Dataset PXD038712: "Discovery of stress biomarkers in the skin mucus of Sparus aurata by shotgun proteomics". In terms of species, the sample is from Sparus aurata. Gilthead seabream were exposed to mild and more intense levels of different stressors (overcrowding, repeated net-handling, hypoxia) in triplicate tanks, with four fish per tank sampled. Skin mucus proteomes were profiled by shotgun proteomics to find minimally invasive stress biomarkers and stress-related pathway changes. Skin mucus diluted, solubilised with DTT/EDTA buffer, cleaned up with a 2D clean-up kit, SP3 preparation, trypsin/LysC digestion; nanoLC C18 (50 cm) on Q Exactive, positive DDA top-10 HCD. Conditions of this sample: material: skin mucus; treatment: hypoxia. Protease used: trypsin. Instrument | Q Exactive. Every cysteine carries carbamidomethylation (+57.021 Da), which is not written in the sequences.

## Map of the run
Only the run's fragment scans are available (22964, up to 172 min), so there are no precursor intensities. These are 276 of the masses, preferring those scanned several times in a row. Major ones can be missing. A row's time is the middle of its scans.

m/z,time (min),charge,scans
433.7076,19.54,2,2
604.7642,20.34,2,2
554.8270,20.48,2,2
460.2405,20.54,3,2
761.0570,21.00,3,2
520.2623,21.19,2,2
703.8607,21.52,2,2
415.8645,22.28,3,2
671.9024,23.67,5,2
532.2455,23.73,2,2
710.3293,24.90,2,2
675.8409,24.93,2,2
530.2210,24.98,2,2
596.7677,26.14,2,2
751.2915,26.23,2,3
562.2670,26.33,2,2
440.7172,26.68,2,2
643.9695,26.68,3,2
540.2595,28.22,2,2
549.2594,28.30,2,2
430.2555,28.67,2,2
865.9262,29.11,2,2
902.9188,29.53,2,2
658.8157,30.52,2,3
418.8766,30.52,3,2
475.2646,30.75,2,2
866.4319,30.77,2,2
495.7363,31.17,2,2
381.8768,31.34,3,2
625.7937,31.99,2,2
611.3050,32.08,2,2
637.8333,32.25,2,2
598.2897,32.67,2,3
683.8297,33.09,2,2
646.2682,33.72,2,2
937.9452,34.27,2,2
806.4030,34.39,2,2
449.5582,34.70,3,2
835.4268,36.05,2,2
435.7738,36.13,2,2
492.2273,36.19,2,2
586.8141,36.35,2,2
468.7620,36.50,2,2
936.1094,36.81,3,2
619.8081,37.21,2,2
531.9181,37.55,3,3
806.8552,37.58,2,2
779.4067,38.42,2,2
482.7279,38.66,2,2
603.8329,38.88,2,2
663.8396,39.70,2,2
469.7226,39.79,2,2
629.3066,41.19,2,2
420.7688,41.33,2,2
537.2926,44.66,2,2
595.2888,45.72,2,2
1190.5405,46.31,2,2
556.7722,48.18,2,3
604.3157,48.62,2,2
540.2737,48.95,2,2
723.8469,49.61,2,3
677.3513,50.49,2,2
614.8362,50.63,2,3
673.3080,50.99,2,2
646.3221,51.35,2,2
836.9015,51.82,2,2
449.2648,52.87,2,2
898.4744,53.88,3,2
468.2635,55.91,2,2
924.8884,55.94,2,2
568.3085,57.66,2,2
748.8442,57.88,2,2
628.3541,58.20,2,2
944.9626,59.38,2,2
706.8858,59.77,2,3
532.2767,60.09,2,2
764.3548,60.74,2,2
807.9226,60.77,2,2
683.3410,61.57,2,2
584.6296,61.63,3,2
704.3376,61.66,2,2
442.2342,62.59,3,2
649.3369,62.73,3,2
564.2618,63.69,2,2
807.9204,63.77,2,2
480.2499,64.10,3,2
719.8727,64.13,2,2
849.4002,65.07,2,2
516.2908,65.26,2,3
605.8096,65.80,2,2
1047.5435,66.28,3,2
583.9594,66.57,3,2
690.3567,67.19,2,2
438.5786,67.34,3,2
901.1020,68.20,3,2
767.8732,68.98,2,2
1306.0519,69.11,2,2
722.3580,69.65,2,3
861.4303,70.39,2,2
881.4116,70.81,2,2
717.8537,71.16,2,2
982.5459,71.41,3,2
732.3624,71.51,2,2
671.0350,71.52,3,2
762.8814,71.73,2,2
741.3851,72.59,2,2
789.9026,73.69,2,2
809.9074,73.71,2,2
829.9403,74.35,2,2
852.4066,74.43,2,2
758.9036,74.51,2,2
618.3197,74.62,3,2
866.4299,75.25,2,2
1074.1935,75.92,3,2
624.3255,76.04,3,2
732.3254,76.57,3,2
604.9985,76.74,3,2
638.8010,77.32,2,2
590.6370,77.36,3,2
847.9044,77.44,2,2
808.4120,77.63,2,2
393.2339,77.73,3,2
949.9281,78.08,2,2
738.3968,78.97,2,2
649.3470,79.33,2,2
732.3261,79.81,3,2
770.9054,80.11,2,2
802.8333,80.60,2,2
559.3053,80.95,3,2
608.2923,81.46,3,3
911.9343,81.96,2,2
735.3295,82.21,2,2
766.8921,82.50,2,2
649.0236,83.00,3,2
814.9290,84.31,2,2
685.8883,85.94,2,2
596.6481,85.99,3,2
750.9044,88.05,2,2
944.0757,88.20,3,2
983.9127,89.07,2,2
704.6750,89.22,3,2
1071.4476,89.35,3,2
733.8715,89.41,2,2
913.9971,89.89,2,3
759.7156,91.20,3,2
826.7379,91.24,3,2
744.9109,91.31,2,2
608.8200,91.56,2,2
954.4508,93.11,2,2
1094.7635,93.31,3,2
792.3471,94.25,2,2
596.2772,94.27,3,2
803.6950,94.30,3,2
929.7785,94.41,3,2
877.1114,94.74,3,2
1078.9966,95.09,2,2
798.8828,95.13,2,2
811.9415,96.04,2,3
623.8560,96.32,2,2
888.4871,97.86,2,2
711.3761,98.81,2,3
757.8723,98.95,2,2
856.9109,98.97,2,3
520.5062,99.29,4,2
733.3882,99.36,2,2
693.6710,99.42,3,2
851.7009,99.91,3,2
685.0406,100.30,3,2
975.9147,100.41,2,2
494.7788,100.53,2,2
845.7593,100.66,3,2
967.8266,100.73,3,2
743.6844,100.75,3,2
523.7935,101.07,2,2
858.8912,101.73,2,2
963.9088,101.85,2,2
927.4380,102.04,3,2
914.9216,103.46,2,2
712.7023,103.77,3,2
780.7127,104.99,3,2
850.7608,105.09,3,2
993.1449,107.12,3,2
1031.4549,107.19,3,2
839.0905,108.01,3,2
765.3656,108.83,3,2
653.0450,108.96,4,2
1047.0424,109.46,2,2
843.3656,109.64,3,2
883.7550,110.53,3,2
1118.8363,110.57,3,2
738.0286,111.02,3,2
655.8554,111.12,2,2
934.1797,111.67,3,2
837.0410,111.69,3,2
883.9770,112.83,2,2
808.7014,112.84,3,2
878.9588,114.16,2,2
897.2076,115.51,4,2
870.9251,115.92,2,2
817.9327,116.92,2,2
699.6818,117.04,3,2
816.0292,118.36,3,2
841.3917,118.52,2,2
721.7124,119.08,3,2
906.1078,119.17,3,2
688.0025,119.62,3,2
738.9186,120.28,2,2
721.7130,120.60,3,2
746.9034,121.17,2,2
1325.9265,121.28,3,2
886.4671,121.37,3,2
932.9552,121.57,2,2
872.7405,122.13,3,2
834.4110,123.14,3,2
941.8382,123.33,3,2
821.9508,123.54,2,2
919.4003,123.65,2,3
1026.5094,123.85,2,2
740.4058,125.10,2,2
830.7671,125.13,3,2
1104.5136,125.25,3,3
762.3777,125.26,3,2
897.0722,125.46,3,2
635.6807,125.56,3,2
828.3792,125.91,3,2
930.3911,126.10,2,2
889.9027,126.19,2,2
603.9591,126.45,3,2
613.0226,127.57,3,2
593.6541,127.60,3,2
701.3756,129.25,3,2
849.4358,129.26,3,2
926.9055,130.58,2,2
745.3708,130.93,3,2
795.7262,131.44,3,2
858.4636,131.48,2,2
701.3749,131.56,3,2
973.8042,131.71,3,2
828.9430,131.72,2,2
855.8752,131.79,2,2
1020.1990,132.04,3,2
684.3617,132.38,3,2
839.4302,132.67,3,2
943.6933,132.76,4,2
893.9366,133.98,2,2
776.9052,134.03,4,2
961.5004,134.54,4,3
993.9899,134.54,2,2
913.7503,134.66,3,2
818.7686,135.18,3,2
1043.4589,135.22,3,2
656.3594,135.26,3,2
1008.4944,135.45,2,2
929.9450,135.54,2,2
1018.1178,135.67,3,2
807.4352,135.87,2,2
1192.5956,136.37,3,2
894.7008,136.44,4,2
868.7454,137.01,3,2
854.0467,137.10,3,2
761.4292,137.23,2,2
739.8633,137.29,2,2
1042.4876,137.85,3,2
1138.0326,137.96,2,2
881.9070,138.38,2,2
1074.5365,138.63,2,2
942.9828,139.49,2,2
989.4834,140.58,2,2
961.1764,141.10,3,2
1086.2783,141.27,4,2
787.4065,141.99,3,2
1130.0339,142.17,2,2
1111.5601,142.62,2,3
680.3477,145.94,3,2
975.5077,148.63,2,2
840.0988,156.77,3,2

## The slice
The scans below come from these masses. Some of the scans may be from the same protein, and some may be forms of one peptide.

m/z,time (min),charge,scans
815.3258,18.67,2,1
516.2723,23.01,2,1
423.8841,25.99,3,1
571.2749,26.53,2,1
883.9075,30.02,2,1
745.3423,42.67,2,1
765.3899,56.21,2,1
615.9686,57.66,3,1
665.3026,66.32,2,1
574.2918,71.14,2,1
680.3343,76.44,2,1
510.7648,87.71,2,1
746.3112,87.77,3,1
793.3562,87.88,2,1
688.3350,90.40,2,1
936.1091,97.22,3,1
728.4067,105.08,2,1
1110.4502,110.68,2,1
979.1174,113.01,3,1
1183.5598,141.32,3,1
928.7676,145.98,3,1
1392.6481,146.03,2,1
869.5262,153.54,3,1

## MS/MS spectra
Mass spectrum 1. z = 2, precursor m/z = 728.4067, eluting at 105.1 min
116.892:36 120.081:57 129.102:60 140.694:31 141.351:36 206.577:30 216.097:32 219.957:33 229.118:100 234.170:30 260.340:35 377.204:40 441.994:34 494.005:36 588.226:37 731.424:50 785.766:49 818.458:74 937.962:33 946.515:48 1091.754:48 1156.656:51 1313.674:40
Suggested sequence: VEAPLQSLLEQTK
Reliability: 0.90
From: Heat shock protein 4b (HSPA4, A0A671WZR4)
Annotated peaks:
y1-H2O	129.102
b2	229.118
y6	731.424
y7	818.458
y8	946.515
y10	1156.656

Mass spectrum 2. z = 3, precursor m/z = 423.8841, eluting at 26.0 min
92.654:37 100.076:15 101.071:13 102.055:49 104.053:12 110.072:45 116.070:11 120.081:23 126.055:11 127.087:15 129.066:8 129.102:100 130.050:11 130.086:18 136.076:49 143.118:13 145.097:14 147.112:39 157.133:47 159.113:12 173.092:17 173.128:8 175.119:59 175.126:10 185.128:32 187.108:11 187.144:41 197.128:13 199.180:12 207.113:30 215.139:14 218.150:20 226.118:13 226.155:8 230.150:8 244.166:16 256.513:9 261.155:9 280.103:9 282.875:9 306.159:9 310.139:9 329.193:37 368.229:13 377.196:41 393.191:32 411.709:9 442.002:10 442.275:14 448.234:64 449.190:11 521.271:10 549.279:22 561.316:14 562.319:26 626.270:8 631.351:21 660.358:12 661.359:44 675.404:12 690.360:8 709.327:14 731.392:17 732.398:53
Suggested sequence: KNHAEELAAMR
Reliability: 0.99
From: Keratin 97 (LOC115578798, A0A671TRP5) (or a close relative)
Annotated peaks:
Imm-E	102.055
Imm-M	104.053
Imm-H	110.072
y1	175.119
b2-NH3	226.118
y2	306.159
y3	377.196
b7++	411.709
y4	448.234
y5	561.316
y6	690.360
b6	709.327

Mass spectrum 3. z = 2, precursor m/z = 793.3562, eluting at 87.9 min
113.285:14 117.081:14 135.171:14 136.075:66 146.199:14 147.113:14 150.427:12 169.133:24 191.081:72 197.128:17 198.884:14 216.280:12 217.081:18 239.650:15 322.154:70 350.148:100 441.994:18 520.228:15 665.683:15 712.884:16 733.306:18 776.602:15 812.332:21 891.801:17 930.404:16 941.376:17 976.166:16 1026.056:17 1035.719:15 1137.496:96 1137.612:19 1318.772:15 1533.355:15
Suggested sequence: YWVPVEYEDEEK
Reliability: 0.99
From: Protein flightless-1 homolog (FLII, A0A671WMV8)
Annotated peaks:
Imm-Y	136.075
y1	147.113
internal VP-CO	169.133
internal VP	197.128
a2	322.154
b2	350.148
y4	520.228
internal PVEYED	733.306
y6	812.332
y7	941.376
y9	1137.496

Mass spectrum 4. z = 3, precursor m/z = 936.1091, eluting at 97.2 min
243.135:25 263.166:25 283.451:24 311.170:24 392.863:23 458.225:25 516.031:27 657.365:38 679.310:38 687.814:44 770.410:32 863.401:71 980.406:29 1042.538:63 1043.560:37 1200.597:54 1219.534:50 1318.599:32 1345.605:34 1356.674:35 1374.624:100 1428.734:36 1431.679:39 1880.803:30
Suggested sequence: no peptide assigned

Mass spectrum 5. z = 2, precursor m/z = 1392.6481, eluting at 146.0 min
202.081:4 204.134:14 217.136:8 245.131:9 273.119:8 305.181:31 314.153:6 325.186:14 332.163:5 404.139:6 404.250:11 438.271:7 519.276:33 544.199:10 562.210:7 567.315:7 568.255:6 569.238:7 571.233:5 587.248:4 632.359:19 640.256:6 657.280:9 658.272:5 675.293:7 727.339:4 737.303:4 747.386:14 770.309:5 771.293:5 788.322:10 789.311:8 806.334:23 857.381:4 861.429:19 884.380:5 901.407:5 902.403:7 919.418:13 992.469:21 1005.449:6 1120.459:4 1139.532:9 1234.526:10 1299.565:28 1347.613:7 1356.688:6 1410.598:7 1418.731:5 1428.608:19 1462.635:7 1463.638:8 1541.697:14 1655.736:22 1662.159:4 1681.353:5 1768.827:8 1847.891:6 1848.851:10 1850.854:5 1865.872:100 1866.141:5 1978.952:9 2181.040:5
Suggested sequence: LMSANSSDLPLNIECFMNDIDVTGK
Reliability: 0.99
From: Heat shock protein 4b (HSPA4, A0A671WZR4)
Annotated peaks:
internal NS	202.081
y2	204.134
a2	217.136
b2	245.131
internal SAN	273.119
y3	305.181
b3-H2O	314.153
internal PLN	325.186
b3	332.163
internal NSSD	404.139
y4	404.250
internal LPLN	438.271
y5	519.276
internal PLNIE	567.315
b6-NH3	587.248
y6	632.359
internal PLNIEC	727.339
y7	747.386
b8-H2O	788.322
b8-NH3	789.311
b8	806.334
y8	861.429
b9-H2O	901.407
b9	919.418
y9	992.469
y10	1139.532
y11	1299.565
b13	1356.688
y12-H2O	1410.598
y12	1428.608
y13	1541.697
y14	1655.736
y15	1768.827
y16-NH3	1848.851
y16	1865.872
y17	1978.952

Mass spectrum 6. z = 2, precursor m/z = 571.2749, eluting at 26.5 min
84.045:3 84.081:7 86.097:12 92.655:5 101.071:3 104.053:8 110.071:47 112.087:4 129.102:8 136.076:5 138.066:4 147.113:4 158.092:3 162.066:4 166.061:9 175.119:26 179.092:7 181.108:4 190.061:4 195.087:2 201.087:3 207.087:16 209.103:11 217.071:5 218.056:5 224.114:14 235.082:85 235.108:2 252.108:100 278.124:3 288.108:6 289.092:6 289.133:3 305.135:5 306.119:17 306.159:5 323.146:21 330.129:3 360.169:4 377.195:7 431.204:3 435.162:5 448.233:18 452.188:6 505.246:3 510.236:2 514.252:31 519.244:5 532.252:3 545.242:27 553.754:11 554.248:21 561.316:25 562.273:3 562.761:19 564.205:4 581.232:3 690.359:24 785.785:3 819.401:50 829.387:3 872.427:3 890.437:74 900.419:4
Against scan 2, the neutral mass is about 128.10 Da lighter. Shared peaks include scan 2's y1, y2, y3, y4, y5 and y6. Moved by the same mass: scan 2's b6 to 581.232 (b5 here).
Suggested sequence: NHAEELAAMR
Reliability: 0.99
From: Keratin 97 (LOC115578798, A0A671TRP5) (or a close relative)
Annotated peaks:
Imm-E-H2O	84.045
Imm-L/I	86.097
Imm-M	104.053
Imm-H	110.071
Imm-R-NH3	112.087
y1-NH3	158.092
y1	175.119
internal HA-CO	181.108
internal AE	201.087
internal HA	209.103
a2	224.114
b2-NH3	235.082
b2	252.108
y2-NH3	289.133
b3-H2O	305.135
b3-NH3	306.119
y2	306.159
b3	323.146
internal AEE	330.129
y3-NH3	360.169
y3	377.195
y4-NH3	431.204
b4-NH3	435.162
y4	448.233
b4	452.188
y9-H2O++	505.246
y9++	514.252
y5	561.316
precursor-H2O++	562.273
precursor-NH3++	562.761
b5-NH3	564.205
b5	581.232
y6	690.359
y7	819.401
y8-H2O	872.427
y8	890.437

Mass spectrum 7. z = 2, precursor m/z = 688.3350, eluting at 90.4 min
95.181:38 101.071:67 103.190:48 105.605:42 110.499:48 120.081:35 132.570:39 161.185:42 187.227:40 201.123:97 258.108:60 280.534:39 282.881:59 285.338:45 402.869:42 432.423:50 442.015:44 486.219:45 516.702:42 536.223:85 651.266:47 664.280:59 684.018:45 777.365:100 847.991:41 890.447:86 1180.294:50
Suggested sequence: DIQELLQSCGGR
Reliability: 0.90
From: AIG1-type G domain-containing protein (LOC115581333, A0A671UDH9)
Annotated peaks:
Imm-Q	101.071
a2	201.123
b4	486.219
y5	536.223
y6	664.280
y7	777.365
y8	890.447

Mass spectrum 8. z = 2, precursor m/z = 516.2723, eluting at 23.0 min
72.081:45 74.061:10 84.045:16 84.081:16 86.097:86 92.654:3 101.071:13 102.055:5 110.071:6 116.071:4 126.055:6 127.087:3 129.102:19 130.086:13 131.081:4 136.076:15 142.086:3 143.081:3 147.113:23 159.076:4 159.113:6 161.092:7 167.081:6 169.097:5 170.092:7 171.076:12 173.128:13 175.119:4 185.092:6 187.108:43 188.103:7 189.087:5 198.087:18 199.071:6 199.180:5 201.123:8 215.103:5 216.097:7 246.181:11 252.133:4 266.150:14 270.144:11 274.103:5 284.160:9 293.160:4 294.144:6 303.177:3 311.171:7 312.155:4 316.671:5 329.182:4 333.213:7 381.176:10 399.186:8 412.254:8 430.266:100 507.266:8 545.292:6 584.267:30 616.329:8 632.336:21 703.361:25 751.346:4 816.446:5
Suggested sequence: QSLSADPSVK
Reliability: 0.99
From: Heat shock protein 4b (HSPA4, A0A671WZR4)
Annotated peaks:
Imm-V	72.081
Imm-Q-NH3	84.045
Imm-K-NH3	84.081
Imm-L/I	86.097
a1	101.071
y1-H2O	129.102
y1-NH3	130.086
internal SA-CO	131.081
y1	147.113
internal SA	159.076
internal SV-CO	159.113
internal PS-H2O	167.081
internal SV-H2O	169.097
internal SL-CO	173.128
internal PS	185.092
internal SV	187.108
a2	188.103
b2-H2O	198.087
b2-NH3	199.071
internal SL	201.123
b2	216.097
y2	246.181
internal PSV-H2O	266.150
internal SAD	274.103
internal PSV	284.160
b3-H2O	311.171
b3-NH3	312.155
b3	329.182
y3	333.213
b4-NH3	399.186
y4-H2O	412.254
y4	430.266
precursor-H2O++	507.266
y5	545.292
b6-H2O	584.267
y6	616.329
y7	703.361
y8	816.446

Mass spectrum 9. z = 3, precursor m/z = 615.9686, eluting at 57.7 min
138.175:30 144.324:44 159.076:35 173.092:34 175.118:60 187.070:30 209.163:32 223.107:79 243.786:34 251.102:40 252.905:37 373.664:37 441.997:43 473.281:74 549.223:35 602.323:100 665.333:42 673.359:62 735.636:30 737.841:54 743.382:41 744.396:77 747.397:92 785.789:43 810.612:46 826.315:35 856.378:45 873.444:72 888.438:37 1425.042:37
Suggested sequence: DATDDRVTVEAAEAVQR
Reliability: 0.90
From: Isocitrate dehydrogenase [NADP] (IDH1, A0A671YFF8)
Annotated peaks:
a2	159.076
y1	175.118
b2	187.070
y4	473.281
y5	602.323
y6	673.359
y7	744.396
b8-H2O	856.378
y8	873.444

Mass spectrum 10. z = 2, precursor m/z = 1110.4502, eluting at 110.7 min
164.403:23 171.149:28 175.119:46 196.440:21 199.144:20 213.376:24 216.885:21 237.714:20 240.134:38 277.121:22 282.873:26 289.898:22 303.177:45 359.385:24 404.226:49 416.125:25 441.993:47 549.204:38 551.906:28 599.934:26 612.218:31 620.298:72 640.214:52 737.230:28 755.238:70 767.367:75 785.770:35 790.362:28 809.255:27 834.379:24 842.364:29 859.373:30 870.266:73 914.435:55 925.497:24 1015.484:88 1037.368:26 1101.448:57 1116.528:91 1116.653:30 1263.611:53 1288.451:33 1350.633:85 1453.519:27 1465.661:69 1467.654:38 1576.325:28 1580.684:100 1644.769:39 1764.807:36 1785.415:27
Suggested sequence: [Gln->pyro-Glu]-QSGSCHDDSFTTFFSETGAR
Reliability: 0.99
From: a variant or close relative of Tubulin alpha 4b (LOC115585223, A0A671UXR6)
Annotated peaks:
y1	175.119
y3	303.177
y4	404.226
a6	612.218
y6	620.298
b6	640.214
b7-H2O	737.230
b7	755.238
y7	767.367
y15++	859.373
b8	870.266
y8	914.435
y9	1015.484
precursor-H2O++	1101.448
y10	1116.528
y11	1263.611
b12-H2O	1288.451
y12	1350.633
b13	1453.519
y13	1465.661
y14	1580.684

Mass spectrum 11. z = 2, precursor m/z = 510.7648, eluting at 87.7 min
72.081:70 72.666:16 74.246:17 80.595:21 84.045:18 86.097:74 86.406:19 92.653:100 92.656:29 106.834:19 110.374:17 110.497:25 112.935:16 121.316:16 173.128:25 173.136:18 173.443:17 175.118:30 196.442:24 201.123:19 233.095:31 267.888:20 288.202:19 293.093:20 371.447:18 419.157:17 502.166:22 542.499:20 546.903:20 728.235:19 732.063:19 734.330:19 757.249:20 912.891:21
Suggested sequence: unidentified

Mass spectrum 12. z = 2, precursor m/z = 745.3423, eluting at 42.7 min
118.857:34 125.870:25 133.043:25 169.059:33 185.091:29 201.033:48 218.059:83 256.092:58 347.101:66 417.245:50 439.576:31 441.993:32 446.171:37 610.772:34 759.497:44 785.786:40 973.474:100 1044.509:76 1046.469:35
Suggested sequence: CGEVPCWLANQR
Reliability: 0.90
From: GRAM domain-containing protein 2A-like (LOC115586625, A0A671TK35)
Annotated peaks:
a1	133.043
b2	218.059
b3	347.101
b4	446.171
y8	1044.509

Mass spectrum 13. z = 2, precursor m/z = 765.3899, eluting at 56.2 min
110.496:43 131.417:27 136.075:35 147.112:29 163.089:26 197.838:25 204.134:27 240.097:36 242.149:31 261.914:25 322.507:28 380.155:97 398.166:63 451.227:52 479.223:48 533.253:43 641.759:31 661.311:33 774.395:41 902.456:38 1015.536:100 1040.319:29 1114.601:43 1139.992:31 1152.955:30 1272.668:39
Suggested sequence: EQGTVLQLQEEAGK
Reliability: 0.90
From: Plectin (pleca, A0A671YRC3)
Annotated peaks:
y1	147.112
y2	204.134
b2-H2O	240.097
internal LQ	242.149
b4-H2O	398.166
y5	533.253
y6	661.311
y7	774.395
y8	902.456
y9	1015.536
y10	1114.601
y12	1272.668

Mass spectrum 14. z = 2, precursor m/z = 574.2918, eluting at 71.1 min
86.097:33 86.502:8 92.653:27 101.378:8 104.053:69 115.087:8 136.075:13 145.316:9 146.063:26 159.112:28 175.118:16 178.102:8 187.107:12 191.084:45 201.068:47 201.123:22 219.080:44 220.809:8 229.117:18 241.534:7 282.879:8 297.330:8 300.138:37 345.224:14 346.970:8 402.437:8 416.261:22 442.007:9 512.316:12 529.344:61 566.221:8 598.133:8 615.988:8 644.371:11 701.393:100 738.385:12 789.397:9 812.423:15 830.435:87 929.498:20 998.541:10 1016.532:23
Suggested sequence: MSVEGDIAGLR
Reliability: 0.99
From: Keratin 97 (LOC115578798, A0A671TRP5) (or a close relative)
Annotated peaks:
Imm-L/I	86.097
Imm-M	104.053
internal SV-CO	159.112
y1	175.118
internal SV	187.107
a2	191.084
b2-H2O	201.068
internal VE-CO	201.123
b2	219.080
internal VE	229.117
b3-H2O	300.138
y3	345.224
y4	416.261
y5-NH3	512.316
y5	529.344
y6	644.371
y7	701.393
y8-H2O	812.423
y8	830.435
y9	929.498
y10	1016.532

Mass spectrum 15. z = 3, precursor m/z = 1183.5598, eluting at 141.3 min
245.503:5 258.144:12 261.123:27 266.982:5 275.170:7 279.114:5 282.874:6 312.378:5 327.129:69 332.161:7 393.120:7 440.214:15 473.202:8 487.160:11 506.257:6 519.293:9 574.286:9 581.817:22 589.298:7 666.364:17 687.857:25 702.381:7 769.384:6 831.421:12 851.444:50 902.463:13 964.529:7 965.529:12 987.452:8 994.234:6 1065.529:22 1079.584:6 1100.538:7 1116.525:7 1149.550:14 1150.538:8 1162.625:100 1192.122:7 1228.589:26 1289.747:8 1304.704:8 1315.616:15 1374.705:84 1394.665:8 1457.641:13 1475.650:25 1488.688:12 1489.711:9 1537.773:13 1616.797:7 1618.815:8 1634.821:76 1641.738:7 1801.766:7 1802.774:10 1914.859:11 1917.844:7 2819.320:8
Suggested sequence: KEPFSLEAYYSCPNDLPYPDPTIGQFMIQK
Reliability: 0.99
From: Heat shock protein 4b (HSPA4, A0A671WZR4)
Annotated peaks:
b2	258.144
internal PY	261.123
y2	275.170
internal FM	279.114
internal PND	327.129
internal PFS	332.161
internal PNDL	440.214
internal PYPD	473.202
internal CPND	487.160
y4	519.293
internal PFSLE	574.286
y10++	581.817
b5	589.298
y5	666.364
y12++	687.857
b6	702.381
y13++	769.384
b7	831.421
y7	851.444
b8	902.463
y8	964.529
b9	1065.529
y10	1162.625
b10	1228.589
b11	1315.616
y12	1374.705
b12-H2O	1457.641
b12	1475.650
y13	1537.773
y14-H2O	1616.797
y14	1634.821
b15	1801.766
b15 13C	1802.774
b16	1914.859

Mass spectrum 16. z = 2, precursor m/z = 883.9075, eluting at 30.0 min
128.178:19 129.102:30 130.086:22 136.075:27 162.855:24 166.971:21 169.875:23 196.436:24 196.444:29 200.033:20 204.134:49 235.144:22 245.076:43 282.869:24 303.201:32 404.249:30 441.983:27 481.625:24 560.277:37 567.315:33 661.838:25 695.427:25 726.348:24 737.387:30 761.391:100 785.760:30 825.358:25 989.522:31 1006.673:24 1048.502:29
Suggested sequence: EDAAN[Deamidated]NYARGHYTVGK
Reliability: 0.45
Other candidates: EDAANN[Deamidated]YARGHYTVGK (0.35)
From: a variant or close relative of Tubulin alpha 4b (LOC115585223, A0A671UXR6), if the peptide is right
Annotated peaks for the first candidate:
y1-H2O	129.102
y1-NH3	130.086
Imm-Y	136.075
y2	204.134
b2	245.076
y3	303.201
y4	404.249
y5	567.315
y13++	726.348
y7	761.391

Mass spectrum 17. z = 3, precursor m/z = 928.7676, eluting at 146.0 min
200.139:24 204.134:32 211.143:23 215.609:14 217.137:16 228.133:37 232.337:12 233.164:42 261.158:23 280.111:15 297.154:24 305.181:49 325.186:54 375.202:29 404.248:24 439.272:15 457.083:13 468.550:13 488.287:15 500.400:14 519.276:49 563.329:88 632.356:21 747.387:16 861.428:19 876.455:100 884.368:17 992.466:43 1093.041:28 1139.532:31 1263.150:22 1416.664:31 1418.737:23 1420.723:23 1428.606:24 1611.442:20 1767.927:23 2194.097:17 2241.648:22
The same neutral mass as scan 5, at another charge and at about the same time. Recurring here: that scan's y4, y5, y6, y7, y8, y9, y10 and y12.
Suggested sequence: LMSANSSDLPLNIECFMNDIDVTGK
Reliability: 0.90
From: Heat shock protein 4b (HSPA4, A0A671WZR4)
Annotated peaks:
y2	204.134
a2	217.137
y3	305.181
internal PLN	325.186
y4	404.248
y5	519.276
y6	632.356
y7	747.387
y8	861.428
y9	992.466
y10	1139.532
y12	1428.606

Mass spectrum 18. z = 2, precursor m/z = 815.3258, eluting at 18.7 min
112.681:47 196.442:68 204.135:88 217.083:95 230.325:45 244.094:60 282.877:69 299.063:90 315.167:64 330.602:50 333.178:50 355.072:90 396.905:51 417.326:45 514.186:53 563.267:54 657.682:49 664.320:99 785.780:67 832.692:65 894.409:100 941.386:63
Suggested sequence: SENEEM[Oxidation]ETTTEEGK
Reliability: 0.90
From: Heat shock protein 4b (HSPA4, A0A671WZR4)
Annotated peaks:
y2	204.135
b2	217.083
y3-H2O	315.167
y3	333.178
y5	563.267
y6	664.320
y8	894.409

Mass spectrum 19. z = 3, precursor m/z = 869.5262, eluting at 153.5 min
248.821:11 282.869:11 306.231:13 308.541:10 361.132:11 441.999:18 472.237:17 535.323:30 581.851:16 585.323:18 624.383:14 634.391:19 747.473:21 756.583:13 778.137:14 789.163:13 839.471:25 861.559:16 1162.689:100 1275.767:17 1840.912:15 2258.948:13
Suggested sequence: ITQELPPVLQVLIPLLQSPLAAPR
Reliability: 0.90
From: GCN1 activator of EIF2AK4 (GCN1, A0A671VNW3)
Annotated peaks:
b4	472.237
internal PPVLQ	535.323
y11++	581.851
b5	585.323
y6	624.383
internal PPVLQV	634.391
y8	839.471
y11	1162.689
y12	1275.767

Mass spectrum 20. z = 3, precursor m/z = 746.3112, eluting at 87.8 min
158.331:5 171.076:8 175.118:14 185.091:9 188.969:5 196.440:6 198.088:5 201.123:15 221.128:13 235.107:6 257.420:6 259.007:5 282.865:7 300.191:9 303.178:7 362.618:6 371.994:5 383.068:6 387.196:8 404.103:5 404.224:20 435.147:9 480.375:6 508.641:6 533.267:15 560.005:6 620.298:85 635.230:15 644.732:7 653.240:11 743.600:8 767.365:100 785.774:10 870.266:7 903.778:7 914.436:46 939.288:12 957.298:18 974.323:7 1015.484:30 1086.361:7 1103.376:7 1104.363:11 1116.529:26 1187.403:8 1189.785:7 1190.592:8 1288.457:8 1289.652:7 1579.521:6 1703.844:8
Relative to scan 10, the neutral mass is about 17.03 Da heavier. Recurring here: that scan's y1, y3, y4, y6, y7, y8, y9 and y10.
Suggested sequence: QSGSCHDDSFTTFFSETGAR
Reliability: 0.99
From: a variant or close relative of Tubulin alpha 4b (LOC115585223, A0A671UXR6)
Annotated peaks:
y1	175.118
b2-H2O	198.088
internal SF	235.107
y3	303.178
y4-NH3	387.196
y4	404.224
b8-H2O++	435.147
y5	533.267
y6	620.298
b12-H2O++	653.240
y7	767.365
b8-NH3	870.266
y8	914.436
b9-NH3	957.298
b9	974.323
y9	1015.484
b10-H2O	1103.376
b10-NH3	1104.363
y10	1116.529

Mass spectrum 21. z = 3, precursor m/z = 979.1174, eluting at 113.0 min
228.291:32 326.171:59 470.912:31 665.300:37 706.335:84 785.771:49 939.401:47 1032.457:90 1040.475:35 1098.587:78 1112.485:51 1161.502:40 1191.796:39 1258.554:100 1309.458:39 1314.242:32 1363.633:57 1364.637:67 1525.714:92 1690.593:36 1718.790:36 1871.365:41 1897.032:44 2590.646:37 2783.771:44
Suggested sequence: LLSQEEGEYFN[Deamidated]VPVAPEGEEGNEELR
Reliability: 0.40
Other candidates: LLSQ[Deamidated]EEGEYFNVPVAPEGEEGNEELR (0.15)
From: Protein kinase C (PRKCB, A0A671XT61), if the peptide is right
Annotated peaks for the first candidate:
y12++	665.300
y9	1032.457
y10	1161.502
y11	1258.554
y14	1525.714

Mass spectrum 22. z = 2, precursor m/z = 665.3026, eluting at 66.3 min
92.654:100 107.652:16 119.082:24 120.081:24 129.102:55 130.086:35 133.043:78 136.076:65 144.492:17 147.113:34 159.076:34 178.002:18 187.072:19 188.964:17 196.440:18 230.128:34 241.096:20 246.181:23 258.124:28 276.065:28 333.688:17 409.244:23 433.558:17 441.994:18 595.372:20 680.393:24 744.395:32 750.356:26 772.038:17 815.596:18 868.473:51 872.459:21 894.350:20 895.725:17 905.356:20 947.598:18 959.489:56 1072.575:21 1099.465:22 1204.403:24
Suggested sequence: DACDTSLSAYVK
Reliability: 0.99
From: F-actin-capping protein subunit alpha (capza1b, A0A671UWB1)
Annotated peaks:
y1-H2O	129.102
y1-NH3	130.086
Imm-C(cam)	133.043
Imm-Y	136.076
y1	147.113
a2	159.076
b2	187.072
y2	246.181
y3	409.244
y6	680.393
y8	868.473

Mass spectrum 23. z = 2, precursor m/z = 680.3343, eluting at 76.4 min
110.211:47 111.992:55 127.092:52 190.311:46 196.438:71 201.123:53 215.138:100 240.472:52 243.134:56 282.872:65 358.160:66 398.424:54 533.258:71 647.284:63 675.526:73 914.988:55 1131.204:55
Suggested sequence: LEDLLQDAADEK
Reliability: 0.90
From: Plectin (pleca, A0A671YRC3)
Annotated peaks:
a2	215.138
b2	243.134
b3	358.160
y5	533.258

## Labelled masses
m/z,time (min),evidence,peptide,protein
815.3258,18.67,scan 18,SENEEM[Oxidation]ETTTEEGK,HSPA4
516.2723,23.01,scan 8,QSLSADPSVK,HSPA4
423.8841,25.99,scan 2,KNHAEELAAMR,Keratin 97 (A0A671TRP5) (or a close relative)
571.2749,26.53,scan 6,NHAEELAAMR,Keratin 97 (A0A671TRP5) (or a close relative)
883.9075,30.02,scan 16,EDAAN[Deamidated]NYARGHYTVGK (only a guess),"a variant or close relative of Tubulin alpha 4b (A0A671UXR6), if the peptide is right"
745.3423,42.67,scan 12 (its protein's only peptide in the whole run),CGEVPCWLANQR,GRAM domain-containing protein 2A-like (A0A671TK35) (rests on one peptide)
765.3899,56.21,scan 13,EQGTVLQLQEEAGK,pleca
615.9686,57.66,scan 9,DATDDRVTVEAAEAVQR,IDH1
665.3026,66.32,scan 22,DACDTSLSAYVK,capza1b
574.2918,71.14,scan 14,MSVEGDIAGLR,Keratin 97 (A0A671TRP5) (or a close relative)
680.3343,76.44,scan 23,LEDLLQDAADEK,pleca
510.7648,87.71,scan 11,unknown,-
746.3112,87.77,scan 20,QSGSCHDDSFTTFFSETGAR,a variant or close relative of Tubulin alpha 4b (A0A671UXR6)
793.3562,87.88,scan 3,YWVPVEYEDEEK,FLII
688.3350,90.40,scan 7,DIQELLQSCGGR,AIG1-type G domain-containing protein (A0A671UDH9)
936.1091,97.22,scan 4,unknown,-
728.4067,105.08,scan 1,VEAPLQSLLEQTK,HSPA4
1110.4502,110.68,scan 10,[Gln->pyro-Glu]-QSGSCHDDSFTTFFSETGAR,a variant or close relative of Tubulin alpha 4b (A0A671UXR6)
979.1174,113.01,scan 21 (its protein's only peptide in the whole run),LLSQEEGEYFN[Deamidated]VPVAPEGEEGNEELR (only a guess),"PRKCB, if the peptide is right (rests on one peptide)"
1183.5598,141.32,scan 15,KEPFSLEAYYSCPNDLPYPDPTIGQFMIQK,HSPA4
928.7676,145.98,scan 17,LMSANSSDLPLNIECFMNDIDVTGK,HSPA4
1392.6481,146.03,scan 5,LMSANSSDLPLNIECFMNDIDVTGK,HSPA4
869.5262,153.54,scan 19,ITQELPPVLQVLIPLLQSPLAAPR,GCN1

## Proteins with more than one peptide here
- Scans 1, 5, 8, 15, 17 and 18: 5 peptides of Heat shock protein 4b (HSPA4, A0A671WZR4). These scans cover residues 276-300, 317-329, 437-466, 551-564 and 763-772 of its 849 residues.
- Scans 2, 6 and 14: 3 peptides of Keratin 97 (LOC115578798, A0A671TRP5). These scans cover residues 164-174 and 203-213 of its 430 residues.
- Scans 13 and 23: 2 peptides of Plectin (pleca, A0A671YRC3). These scans cover residues 950-961 and 1800-1813 of its 4731 residues.